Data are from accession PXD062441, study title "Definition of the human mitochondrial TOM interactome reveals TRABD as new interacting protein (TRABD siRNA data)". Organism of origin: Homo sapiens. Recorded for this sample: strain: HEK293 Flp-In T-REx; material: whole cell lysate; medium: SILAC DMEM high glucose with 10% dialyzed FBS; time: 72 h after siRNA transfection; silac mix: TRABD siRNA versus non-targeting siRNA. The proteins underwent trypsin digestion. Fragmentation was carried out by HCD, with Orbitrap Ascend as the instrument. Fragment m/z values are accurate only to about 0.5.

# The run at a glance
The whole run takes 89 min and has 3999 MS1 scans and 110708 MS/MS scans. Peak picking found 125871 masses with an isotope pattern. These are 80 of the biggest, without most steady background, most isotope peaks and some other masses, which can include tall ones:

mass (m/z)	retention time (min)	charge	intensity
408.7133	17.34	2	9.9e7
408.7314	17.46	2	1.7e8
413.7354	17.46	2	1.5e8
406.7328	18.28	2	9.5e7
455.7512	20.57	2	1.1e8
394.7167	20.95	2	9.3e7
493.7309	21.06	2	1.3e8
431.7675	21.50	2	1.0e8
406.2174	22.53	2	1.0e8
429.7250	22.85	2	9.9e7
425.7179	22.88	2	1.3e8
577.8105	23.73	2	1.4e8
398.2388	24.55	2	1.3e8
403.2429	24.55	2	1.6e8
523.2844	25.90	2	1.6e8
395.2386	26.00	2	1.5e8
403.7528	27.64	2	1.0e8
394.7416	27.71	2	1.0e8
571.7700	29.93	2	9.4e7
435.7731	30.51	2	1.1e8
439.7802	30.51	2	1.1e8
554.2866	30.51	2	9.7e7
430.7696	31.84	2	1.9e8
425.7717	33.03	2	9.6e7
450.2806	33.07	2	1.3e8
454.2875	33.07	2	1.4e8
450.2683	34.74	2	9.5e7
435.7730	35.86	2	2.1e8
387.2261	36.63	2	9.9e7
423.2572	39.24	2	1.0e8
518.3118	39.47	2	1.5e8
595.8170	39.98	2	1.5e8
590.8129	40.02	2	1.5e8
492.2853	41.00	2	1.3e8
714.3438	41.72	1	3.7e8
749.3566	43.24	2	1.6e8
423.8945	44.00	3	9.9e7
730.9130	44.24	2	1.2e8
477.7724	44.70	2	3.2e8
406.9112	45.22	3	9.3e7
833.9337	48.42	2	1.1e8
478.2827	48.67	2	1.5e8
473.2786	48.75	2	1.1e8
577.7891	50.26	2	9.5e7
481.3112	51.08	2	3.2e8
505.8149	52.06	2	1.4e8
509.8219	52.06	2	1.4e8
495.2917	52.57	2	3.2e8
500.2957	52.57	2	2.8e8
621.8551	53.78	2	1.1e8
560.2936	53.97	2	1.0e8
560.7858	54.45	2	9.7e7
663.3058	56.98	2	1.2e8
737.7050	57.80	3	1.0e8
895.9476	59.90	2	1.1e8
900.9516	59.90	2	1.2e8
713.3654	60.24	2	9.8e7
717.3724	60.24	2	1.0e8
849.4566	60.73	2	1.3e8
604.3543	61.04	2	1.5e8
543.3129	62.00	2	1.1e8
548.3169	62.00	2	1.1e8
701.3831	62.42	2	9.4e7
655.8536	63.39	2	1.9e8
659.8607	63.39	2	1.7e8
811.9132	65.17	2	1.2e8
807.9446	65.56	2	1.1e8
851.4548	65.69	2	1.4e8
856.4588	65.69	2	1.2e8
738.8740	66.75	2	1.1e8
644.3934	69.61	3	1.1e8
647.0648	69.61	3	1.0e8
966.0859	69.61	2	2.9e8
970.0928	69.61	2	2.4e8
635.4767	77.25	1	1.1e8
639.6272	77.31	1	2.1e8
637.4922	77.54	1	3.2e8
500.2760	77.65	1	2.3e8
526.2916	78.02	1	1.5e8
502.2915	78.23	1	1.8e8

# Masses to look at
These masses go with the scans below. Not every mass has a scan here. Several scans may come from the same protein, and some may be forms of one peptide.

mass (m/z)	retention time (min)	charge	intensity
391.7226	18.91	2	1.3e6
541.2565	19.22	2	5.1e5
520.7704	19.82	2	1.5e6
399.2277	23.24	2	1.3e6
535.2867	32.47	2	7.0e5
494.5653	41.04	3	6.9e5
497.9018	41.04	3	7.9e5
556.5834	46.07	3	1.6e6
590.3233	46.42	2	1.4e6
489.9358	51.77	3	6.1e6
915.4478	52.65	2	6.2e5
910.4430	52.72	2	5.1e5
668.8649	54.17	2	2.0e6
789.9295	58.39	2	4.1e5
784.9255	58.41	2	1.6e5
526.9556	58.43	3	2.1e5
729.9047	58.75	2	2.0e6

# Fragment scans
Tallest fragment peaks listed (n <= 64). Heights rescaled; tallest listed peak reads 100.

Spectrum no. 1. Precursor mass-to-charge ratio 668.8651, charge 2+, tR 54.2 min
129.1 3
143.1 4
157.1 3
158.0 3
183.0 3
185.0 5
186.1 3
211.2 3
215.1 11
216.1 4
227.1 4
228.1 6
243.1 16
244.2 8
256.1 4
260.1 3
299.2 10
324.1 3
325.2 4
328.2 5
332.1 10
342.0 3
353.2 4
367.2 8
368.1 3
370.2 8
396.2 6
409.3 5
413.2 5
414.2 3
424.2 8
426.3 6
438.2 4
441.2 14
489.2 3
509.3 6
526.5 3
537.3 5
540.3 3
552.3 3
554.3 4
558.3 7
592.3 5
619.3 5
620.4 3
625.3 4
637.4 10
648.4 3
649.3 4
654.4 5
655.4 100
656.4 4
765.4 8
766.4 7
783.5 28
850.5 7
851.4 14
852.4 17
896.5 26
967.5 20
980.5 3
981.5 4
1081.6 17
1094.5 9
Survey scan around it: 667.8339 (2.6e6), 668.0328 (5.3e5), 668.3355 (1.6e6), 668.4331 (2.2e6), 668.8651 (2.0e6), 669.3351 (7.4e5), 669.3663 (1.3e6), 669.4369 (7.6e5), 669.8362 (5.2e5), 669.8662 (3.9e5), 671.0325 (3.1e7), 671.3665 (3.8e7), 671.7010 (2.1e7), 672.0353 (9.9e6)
Proposed peptides:
1. AALNALQPPEFR(+10), firm, 99%
Protein: Vacuolar ATPase assembly integral membrane protein VMA21 (VMA21, Q3ZAQ7)
Assignments:
mz,ion
143.1,b2
185.0,y1
256.1,b3
332.1,y2
353.2,b4-17
370.2,b4
424.2,b5-17
441.2,b5
537.3,b6-17
540.3,y4-18
554.3,b6
558.3,y4
637.4,y5-18
654.4,a7
655.4,y5
656.4,y5 M+1
765.4,y6-18
783.5,y6
896.5,y7
967.5,y8
1081.6,y9

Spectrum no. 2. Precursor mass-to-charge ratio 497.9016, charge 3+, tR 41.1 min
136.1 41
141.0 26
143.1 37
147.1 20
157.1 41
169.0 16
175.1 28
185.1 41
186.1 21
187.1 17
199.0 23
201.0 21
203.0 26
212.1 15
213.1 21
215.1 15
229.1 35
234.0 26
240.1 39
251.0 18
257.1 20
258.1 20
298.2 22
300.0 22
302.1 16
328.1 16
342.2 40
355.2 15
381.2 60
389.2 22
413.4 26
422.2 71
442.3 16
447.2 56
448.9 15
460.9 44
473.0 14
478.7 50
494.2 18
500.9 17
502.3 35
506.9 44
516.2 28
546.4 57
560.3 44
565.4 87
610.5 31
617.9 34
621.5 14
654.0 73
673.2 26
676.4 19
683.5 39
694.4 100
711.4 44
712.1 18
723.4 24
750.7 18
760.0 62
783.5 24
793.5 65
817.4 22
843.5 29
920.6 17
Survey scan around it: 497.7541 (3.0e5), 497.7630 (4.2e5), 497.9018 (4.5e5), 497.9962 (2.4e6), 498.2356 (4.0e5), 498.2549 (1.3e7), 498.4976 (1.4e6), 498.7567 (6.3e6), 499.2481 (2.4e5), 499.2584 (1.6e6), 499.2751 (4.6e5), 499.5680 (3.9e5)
Proposed peptides:
1. EQDYLC(cam)HVYVR(+10), firm, 99%
Protein: Synaptobrevin homolog YKT6 (YKT6, O15498)
Assignments:
mz,ion
136.1,imm. Y
185.1,y1
258.1,b2
342.2,y5^2+
355.2,b3-18
422.2,y6^2+
447.2,y3
478.7,y7^2+
546.4,y4
560.3,y8^2+
617.9,y9^2+
683.5,y5
843.5,y6

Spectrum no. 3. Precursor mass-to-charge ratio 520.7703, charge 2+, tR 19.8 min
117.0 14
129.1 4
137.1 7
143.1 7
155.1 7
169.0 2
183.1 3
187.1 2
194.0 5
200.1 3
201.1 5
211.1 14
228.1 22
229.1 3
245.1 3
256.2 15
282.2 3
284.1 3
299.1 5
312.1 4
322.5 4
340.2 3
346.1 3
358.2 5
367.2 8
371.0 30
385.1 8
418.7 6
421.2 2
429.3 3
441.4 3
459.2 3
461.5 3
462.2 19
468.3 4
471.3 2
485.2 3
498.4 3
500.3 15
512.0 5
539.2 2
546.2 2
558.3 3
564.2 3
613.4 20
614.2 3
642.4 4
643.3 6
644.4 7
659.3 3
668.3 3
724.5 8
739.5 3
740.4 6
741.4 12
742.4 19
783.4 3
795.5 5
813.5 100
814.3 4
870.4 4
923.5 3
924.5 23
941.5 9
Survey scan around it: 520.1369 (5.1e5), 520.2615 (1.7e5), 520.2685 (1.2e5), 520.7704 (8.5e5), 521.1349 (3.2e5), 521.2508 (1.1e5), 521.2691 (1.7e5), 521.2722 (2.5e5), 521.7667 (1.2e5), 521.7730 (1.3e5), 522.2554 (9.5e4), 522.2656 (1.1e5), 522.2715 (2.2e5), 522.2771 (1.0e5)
Proposed peptides:
1. VQAELDETK(+8), firm, 99%
Protein: Synaptobrevin homolog YKT6 (YKT6, O15498)
Assignments:
mz,ion
137.1,y1-18
155.1,y1
200.1,a2
211.1,b2-17
228.1,b2
256.2,y2
282.2,b3-17
385.1,y3
462.2,y8-18^2+
471.3,y8^2+
500.3,y4
613.4,y5
614.2,y5 M+1
724.5,y6-18
742.4,y6
795.5,y7-18
813.5,y7
814.3,y7 M+1
923.5,y8-18
924.5,y8-17
941.5,y8

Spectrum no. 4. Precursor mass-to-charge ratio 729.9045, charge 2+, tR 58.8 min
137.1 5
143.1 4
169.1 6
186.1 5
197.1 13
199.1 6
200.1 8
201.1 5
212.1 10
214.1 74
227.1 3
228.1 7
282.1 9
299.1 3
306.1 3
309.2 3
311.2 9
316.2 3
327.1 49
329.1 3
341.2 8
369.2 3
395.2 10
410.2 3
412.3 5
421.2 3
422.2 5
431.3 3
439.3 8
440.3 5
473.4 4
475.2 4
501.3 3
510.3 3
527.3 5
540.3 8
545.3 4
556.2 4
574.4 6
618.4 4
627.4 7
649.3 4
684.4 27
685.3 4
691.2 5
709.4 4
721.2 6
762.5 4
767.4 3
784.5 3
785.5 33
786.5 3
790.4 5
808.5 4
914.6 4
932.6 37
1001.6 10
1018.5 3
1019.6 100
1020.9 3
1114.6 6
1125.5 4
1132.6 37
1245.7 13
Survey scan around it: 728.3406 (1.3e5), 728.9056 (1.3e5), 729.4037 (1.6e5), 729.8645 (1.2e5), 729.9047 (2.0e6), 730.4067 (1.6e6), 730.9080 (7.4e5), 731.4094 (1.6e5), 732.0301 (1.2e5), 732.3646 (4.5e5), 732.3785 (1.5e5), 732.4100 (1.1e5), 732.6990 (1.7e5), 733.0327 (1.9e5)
Proposed peptides:
1. VNLLSFTGSTQVGK(+8), firm, 99%
Protein: Alpha-aminoadipic semialdehyde dehydrogenase (ALDH7A1, P49419)
Assignments:
mz,ion
137.1,y1-18
186.1,a2
197.1,b2-17
212.1,y2
214.1,b2
299.1,a3
309.2,b3-18
311.2,y3
327.1,b3
412.3,a4
439.3,y4
527.3,b5
540.3,y5
627.4,y6
684.4,y7
685.3,y7 M+1
767.4,y8-18
785.5,y8
786.5,y8 M+1
914.6,y9-18
932.6,y9
1001.6,y10-18
1019.6,y10
1114.6,y11-18
1132.6,y11
1245.7,y12

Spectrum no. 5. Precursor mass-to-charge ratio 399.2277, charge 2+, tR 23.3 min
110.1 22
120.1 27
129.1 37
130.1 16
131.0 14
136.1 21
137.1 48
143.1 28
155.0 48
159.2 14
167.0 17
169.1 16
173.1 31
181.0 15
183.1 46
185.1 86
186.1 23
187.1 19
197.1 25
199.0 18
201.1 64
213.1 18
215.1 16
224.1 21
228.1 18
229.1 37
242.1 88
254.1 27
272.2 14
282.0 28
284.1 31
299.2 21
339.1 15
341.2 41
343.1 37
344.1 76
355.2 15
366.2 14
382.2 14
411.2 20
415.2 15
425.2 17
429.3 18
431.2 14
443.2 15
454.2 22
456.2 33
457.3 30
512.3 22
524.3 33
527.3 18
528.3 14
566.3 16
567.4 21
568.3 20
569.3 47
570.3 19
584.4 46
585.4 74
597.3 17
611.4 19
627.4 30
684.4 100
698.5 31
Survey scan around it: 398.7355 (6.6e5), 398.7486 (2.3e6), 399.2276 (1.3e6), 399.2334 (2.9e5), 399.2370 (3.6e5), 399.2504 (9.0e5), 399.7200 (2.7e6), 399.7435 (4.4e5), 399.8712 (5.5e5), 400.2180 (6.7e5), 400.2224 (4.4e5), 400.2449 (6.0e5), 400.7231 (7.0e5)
Proposed peptides:
1. LDDLVSK(+8), firm, 99%
Protein: Synaptobrevin homolog YKT6 (YKT6, O15498)
Assignments:
mz,ion
137.1,y1-18
155.0,y1
201.1,a2
224.1,y2-18
229.1,b2
242.1,y2
341.2,y3
344.1,b3
454.2,y4
569.3,y5
570.3,y5 M+1
684.4,y6

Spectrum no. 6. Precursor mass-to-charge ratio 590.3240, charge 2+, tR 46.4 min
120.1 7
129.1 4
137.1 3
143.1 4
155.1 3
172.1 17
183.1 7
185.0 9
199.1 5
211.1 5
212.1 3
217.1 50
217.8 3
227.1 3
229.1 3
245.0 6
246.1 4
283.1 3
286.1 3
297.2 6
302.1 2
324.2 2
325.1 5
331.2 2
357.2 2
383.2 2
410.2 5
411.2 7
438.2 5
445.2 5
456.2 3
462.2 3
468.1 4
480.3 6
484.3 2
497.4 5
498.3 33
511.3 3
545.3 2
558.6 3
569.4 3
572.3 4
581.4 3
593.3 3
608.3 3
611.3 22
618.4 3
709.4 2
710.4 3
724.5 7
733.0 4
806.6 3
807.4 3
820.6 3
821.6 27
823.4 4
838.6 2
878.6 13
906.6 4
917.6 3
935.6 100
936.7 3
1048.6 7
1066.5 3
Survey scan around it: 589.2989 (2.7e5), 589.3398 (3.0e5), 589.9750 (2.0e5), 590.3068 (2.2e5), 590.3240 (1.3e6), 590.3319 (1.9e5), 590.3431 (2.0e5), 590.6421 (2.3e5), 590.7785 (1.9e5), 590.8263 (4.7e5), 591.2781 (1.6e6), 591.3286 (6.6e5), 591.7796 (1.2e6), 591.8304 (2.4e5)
Proposed peptides:
1. MIGGPILPSER(+10), firm, 99%
Protein: Alpha-aminoadipic semialdehyde dehydrogenase (ALDH7A1, P49419)
Assignments:
mz,ion
185.0,y1
217.1,a2
227.1,b2-18
245.0,b2
302.1,b3
331.2,a4
383.2,y3-18
438.2,b5-18
456.2,b5
480.3,y4-18
498.3,y4
569.4,b6
593.3,y5-18
611.3,y5
724.5,y6
821.6,y7
878.6,y8
917.6,y9-18
935.6,y9
936.7,y9 M+1
1048.6,y10

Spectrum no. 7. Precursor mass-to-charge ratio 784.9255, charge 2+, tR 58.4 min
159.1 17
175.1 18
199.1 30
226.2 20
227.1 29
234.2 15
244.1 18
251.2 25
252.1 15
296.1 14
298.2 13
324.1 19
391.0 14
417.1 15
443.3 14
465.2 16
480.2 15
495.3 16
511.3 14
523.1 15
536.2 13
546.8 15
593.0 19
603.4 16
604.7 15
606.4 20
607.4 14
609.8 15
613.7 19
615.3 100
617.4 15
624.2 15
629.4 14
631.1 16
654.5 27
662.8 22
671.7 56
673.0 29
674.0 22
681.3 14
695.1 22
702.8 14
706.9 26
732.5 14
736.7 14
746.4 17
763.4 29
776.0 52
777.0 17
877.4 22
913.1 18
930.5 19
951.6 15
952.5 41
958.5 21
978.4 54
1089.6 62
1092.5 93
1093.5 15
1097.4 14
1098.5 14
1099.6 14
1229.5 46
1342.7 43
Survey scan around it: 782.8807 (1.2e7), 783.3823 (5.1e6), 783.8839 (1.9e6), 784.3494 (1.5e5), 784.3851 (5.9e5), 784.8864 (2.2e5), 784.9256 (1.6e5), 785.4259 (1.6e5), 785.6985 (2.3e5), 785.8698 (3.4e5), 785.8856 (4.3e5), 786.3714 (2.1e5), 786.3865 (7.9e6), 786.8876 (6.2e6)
Proposed peptides:
1. IILHNTMESLLER, firm, 99%
Protein: Synaptobrevin homolog YKT6 (YKT6, O15498)
Assignments:
mz,ion
175.1,y1
199.1,a2
227.1,b2
417.1,y3
546.8,y9^2+
615.3,y10^2+
617.4,y5
671.7,y11^2+
746.4,y6
776.0,precursor-18^2+
877.4,y7
952.5,b8
978.4,y8
1092.5,y9
1093.5,y9 M+1
1229.5,y10
1342.7,y11

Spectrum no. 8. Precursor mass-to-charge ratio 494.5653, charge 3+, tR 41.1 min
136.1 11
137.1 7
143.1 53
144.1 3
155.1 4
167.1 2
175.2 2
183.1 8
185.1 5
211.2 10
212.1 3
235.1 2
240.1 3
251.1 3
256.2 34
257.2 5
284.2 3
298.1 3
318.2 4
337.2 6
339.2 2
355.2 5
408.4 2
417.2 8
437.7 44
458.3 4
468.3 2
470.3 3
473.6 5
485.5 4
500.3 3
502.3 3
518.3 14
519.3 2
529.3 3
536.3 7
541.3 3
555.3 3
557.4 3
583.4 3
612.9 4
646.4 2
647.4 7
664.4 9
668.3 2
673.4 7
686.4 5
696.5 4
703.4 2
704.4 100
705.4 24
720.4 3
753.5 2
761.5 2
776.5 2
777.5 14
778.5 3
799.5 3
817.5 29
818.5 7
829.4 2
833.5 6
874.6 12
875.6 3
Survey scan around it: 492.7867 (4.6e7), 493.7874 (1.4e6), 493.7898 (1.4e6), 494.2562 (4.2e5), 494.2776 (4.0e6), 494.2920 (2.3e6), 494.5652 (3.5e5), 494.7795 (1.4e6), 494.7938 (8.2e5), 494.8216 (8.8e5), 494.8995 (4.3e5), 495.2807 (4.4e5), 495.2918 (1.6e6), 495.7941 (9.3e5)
Against scan 2, the neutral mass is about 10.01 Da lighter. Moved by the same mass, divided by the ion's charge: that scan's y1 to 175.2, y5 to 673.4, y6 to 833.5, y6^2+ to 417.2, y8^2+ to 555.3.
Proposed peptides:
1. EQDYLC(cam)HVYVR, firm, 99%
Protein: Synaptobrevin homolog YKT6 (YKT6, O15498)
Assignments:
mz,ion
136.1,imm. Y
175.2,y1
256.2,y2-18
355.2,b3-18
417.2,y6^2+
518.3,y4-18 or b4-18
555.3,y8^2+
612.9,y9^2+
673.4,y5
833.5,y6

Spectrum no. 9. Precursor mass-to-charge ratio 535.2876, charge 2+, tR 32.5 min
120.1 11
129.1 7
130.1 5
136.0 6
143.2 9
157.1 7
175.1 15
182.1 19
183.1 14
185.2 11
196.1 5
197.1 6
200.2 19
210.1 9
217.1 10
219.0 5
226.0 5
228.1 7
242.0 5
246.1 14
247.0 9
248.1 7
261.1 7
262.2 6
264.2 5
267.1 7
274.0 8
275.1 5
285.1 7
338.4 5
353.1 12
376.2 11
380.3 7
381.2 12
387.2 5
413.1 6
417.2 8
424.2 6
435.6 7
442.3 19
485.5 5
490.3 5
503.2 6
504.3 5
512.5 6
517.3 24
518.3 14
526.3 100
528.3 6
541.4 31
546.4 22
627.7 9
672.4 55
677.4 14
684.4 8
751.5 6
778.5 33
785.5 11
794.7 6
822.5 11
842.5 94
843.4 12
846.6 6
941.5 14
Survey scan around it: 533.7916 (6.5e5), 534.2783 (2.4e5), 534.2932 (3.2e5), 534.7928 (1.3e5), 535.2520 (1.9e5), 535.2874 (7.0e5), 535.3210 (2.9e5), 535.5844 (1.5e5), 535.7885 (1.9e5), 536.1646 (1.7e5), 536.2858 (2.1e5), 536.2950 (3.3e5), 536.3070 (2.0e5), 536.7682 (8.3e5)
Proposed peptides:
1. QVGLMVQER(+10), firm, 99%
Protein: Alpha-aminoadipic semialdehyde dehydrogenase (ALDH7A1, P49419)
Assignments:
mz,ion
185.2,y1
200.2,a2
228.1,b2
267.1,b3-18
285.1,b3
380.3,b4-18
381.2,b4-17
424.2,y3-18
442.3,y3
526.3,precursor-18^2+
541.4,y4
672.4,y5
785.5,y6
842.5,y7
843.4,y7 M+1
941.5,y8

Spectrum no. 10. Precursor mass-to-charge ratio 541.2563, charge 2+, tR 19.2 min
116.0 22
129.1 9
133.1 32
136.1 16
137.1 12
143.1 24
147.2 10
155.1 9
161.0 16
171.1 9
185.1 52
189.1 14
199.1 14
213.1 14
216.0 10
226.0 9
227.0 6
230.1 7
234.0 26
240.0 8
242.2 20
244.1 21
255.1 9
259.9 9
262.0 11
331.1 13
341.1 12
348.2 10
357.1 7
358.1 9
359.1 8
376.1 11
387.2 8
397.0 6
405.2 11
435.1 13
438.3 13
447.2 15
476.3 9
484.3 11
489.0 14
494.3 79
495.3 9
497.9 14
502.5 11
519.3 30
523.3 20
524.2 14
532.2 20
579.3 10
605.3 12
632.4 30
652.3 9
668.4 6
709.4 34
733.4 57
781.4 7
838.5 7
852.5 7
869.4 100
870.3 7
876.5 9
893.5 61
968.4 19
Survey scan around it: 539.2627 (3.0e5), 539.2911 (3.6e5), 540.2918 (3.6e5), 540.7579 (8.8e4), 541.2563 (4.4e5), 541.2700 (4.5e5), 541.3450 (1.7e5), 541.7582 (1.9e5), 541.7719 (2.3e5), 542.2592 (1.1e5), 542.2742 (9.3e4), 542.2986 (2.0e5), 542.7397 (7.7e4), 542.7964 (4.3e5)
Proposed peptides:
1. STC(cam)TINYSK(+8), firm, 99%
Protein: Alpha-aminoadipic semialdehyde dehydrogenase (ALDH7A1, P49419)
Assignments:
mz,ion
136.1,imm. Y
155.1,y1
161.0,a2
171.1,b2-18
189.1,b2
242.2,y2
331.1,b3-18
387.2,y3-18
405.2,y3
447.2,y7^2+
497.9,y8^2+
519.3,y4
532.2,precursor-18^2+
632.4,y5
733.4,y6
876.5,y7-17
893.5,y7

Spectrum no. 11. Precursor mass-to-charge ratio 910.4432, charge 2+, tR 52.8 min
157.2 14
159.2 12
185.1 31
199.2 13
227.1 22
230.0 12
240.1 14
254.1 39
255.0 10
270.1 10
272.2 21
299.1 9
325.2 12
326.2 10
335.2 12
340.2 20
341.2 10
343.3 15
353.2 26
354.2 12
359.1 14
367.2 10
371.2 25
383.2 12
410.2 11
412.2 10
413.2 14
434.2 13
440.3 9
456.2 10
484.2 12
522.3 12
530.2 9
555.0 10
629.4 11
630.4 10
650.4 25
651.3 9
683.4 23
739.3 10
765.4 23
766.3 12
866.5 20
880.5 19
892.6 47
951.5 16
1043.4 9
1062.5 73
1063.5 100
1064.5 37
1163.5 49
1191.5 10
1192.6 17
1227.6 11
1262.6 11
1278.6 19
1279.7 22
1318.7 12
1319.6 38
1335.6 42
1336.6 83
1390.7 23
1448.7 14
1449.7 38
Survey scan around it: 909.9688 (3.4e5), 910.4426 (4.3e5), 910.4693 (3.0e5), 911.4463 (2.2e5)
Proposed peptides:
1. NDSLAGVVIADNEYPSR, firm, 98%
Protein: Synaptobrevin homolog YKT6 (YKT6, O15498)
Assignments:
mz,ion
157.2,y1-18
230.0,b2
299.1,b3-18
359.1,y3
412.2,b4-18
413.2,b4-17
484.2,b5-17
522.3,y4
629.4,a7
651.3,y5
739.3,b8-17
765.4,y6
766.3,y6 M+1
880.5,y7
951.5,y8
1064.5,y9
1163.5,y10
1262.6,y11
1319.6,y12
1390.7,y13

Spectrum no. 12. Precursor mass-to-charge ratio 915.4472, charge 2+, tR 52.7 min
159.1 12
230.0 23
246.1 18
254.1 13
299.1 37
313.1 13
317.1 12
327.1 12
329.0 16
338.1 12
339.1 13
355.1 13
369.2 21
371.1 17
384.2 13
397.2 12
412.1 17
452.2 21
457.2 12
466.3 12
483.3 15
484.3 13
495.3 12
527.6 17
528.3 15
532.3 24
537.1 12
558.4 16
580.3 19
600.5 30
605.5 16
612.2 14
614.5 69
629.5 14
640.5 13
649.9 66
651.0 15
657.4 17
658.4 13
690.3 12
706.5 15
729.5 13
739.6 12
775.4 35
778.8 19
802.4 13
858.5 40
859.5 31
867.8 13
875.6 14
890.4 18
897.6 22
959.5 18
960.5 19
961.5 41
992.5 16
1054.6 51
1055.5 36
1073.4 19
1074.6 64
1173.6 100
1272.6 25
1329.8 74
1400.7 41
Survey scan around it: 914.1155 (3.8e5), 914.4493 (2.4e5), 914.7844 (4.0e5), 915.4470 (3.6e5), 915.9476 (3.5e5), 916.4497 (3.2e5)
Relative to scan 11, this peptide measures about 10.01 Da heavier. The peaks in common include that scan's b2. Moved by the same mass: scan 11's y3 to 369.2, y4 to 532.3, y6 to 775.4, y7 to 890.4, y8 to 961.5.
Proposed peptides:
1. NDSLAGVVIADNEYPSR(+10), firm, 99%
Protein: Synaptobrevin homolog YKT6 (YKT6, O15498)
Assignments:
mz,ion
230.0,b2
299.1,b3-18
317.1,b3
369.2,y3
412.1,b4-18
532.3,y4
558.4,b6
657.4,b7
775.4,y6
858.5,y16^2+
890.4,y7
961.5,y8
1074.6,y9
1173.6,y10
1272.6,y11
1329.8,y12
1400.7,y13

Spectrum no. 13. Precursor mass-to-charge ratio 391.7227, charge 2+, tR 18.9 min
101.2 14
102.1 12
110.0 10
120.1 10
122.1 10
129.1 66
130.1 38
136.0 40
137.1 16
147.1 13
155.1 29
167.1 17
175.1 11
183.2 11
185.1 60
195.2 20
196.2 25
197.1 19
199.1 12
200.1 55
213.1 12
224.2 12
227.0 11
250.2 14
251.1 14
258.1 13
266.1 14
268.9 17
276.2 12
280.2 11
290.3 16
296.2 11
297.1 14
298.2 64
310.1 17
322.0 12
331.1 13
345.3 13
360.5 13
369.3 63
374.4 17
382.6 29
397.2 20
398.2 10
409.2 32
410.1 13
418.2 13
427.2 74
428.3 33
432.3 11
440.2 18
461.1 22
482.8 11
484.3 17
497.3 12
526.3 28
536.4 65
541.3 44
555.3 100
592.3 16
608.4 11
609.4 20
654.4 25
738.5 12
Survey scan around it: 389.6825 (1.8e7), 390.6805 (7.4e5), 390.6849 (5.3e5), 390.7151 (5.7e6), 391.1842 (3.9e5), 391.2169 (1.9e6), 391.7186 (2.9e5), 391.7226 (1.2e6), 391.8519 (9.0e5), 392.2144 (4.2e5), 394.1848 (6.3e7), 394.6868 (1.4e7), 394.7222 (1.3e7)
Proposed peptides:
1. QIGDALR(+10), firm, 99%
Protein: Alpha-aminoadipic semialdehyde dehydrogenase (ALDH7A1, P49419) (or a close relative)
Assignments:
mz,ion
167.1,y1-18
185.1,y1
224.2,b2-18
280.2,y2-18
298.2,y2
369.3,y3
397.2,b4-17
484.3,y4
541.3,y5
654.4,y6

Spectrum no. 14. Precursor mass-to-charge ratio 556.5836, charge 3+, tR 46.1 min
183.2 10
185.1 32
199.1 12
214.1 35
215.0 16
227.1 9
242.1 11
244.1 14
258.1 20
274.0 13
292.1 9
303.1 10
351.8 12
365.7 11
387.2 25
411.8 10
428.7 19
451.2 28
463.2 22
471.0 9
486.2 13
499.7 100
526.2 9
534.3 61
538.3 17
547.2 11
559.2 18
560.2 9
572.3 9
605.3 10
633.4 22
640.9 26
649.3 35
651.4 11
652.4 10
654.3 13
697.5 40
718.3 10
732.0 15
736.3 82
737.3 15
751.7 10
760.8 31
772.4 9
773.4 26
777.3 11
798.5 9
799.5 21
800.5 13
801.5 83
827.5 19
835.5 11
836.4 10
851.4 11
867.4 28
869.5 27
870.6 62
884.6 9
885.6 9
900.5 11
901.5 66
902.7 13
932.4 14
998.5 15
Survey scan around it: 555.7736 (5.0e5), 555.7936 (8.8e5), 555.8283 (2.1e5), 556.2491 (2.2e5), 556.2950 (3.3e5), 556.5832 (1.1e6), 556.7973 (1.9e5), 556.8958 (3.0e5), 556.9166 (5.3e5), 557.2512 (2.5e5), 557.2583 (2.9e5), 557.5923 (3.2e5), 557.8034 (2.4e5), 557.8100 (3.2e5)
Proposed peptides:
1. FGDR(+10)FPAMSDAYDR(+10), firm, 99%
Protein: Purine nucleoside phosphorylase (PNP, P00491)
Assignments:
mz,ion
185.1,y1
292.1,a3
463.2,y3
486.2,b4
534.3,y4
605.3,a5
633.4,b5
649.3,y5
718.3,y6-18
736.3,y6
737.3,y6 M+1
760.8,y13^2+
801.5,b7
867.4,y7
932.4,b8

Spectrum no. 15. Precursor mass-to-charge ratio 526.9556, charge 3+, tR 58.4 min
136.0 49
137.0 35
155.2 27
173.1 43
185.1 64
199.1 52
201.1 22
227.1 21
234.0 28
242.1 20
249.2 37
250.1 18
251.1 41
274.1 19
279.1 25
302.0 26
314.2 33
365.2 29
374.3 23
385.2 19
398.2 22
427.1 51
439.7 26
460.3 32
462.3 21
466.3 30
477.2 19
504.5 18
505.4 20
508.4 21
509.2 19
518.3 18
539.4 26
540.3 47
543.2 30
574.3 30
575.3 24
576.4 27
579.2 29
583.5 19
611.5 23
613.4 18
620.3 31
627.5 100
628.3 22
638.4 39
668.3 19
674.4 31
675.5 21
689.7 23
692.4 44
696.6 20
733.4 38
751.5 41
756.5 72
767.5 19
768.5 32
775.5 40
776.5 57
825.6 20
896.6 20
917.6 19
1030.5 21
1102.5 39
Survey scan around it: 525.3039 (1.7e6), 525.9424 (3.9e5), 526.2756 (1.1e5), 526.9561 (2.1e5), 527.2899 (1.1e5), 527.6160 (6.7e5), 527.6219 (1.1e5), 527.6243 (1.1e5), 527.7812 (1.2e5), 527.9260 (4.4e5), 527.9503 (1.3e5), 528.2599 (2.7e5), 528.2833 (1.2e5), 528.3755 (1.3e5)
Compared with scan 7, the neutral mass is about 10.01 Da heavier. Recurring here: that scan's b2. Moved by the same mass: that scan's y1 to 185.1, y3 to 427.1, y5 to 627.5, y6 to 756.5, y9 to 1102.5.
Proposed peptides:
1. IILHNTMESLLER(+10), firm, 99%
Protein: Synaptobrevin homolog YKT6 (YKT6, O15498)
Assignments:
mz,ion
185.1,y1
199.1,a2
227.1,b2
314.2,y2
427.1,y3
477.2,b4 or b8^2+
540.3,y4
574.3,b5-17
611.5,y10-18^2+
620.3,y10^2+
627.5,y5
628.3,y5 M+1
692.4,b6
733.4,y12^2+
756.5,y6
1102.5,y9

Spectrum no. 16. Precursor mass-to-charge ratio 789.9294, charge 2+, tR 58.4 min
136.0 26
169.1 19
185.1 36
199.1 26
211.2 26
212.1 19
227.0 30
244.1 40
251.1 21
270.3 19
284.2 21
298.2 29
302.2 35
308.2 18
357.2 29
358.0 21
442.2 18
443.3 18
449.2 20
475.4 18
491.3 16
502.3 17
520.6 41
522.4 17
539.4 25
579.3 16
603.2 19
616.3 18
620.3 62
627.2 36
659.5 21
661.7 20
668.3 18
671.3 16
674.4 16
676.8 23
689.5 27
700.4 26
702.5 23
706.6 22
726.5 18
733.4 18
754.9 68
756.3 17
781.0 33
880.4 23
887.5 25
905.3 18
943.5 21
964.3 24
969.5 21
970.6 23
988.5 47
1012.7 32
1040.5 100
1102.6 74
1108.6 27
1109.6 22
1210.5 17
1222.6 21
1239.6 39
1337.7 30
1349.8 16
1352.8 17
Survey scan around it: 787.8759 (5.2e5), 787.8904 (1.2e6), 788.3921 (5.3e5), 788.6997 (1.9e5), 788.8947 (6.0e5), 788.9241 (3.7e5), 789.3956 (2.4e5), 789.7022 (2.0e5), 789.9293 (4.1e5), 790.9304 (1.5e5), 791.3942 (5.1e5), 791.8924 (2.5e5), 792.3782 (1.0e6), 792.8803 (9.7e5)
The same neutral mass as scan 15, at another charge and at about the same time. Shared peaks include scan 15's b2, y1, y5, y6, y9, y10^2+ and y12^2+.
Proposed peptides:
1. IILHNTMESLLER(+10), firm, 99%
Protein: Synaptobrevin homolog YKT6 (YKT6, O15498)
Assignments:
mz,ion
185.1,y1
199.1,a2
227.0,b2
449.2,a4
520.6,b9^2+
522.4,y4-18
620.3,y10^2+
627.2,y5
674.4,b6-18
676.8,y11^2+
733.4,y12^2+
756.3,y6
781.0,precursor-18^2+
887.5,y7
988.5,y8
1102.6,y9
1222.6,y10-17
1239.6,y10
1352.8,y11

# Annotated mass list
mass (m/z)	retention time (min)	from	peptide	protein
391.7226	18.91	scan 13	QIGDALR(+10)	ALDH7A1 (or a close relative)
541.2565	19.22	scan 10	STC(cam)TINYSK(+8)	ALDH7A1
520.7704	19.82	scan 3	VQAELDETK(+8)	YKT6
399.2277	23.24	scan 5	LDDLVSK(+8)	YKT6
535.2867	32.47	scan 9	QVGLMVQER(+10)	ALDH7A1
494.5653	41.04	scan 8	EQDYLC(cam)HVYVR	YKT6
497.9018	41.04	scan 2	EQDYLC(cam)HVYVR(+10)	YKT6
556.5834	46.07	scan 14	FGDR(+10)FPAMSDAYDR(+10)	PNP
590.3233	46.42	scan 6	MIGGPILPSER(+10)	ALDH7A1
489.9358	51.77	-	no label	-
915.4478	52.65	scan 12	NDSLAGVVIADNEYPSR(+10)	YKT6
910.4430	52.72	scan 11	NDSLAGVVIADNEYPSR	YKT6
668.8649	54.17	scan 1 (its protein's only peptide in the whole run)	AALNALQPPEFR(+10)	VMA21 (rests on one peptide)
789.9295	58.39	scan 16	IILHNTMESLLER(+10)	YKT6
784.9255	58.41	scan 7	IILHNTMESLLER	YKT6
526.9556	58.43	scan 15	IILHNTMESLLER(+10)	YKT6
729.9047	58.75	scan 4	VNLLSFTGSTQVGK(+8)	ALDH7A1

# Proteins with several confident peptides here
- Scans 2, 3, 5, 7, 8, 11, 12, 15 and 16: 5 peptides of Synaptobrevin homolog YKT6 (YKT6, O15498). These scans cover residues 61-88, 142-163 and 167-173 of its 198 residues.
- Scans 4, 6, 9, 10 and 13: 5 peptides of Alpha-aminoadipic semialdehyde dehydrogenase (ALDH7A1, P49419). These scans cover residues 116-122, 163-173, 267-289 and 520-528 of its 539 residues. 1 of the peptides could also come from a close relative.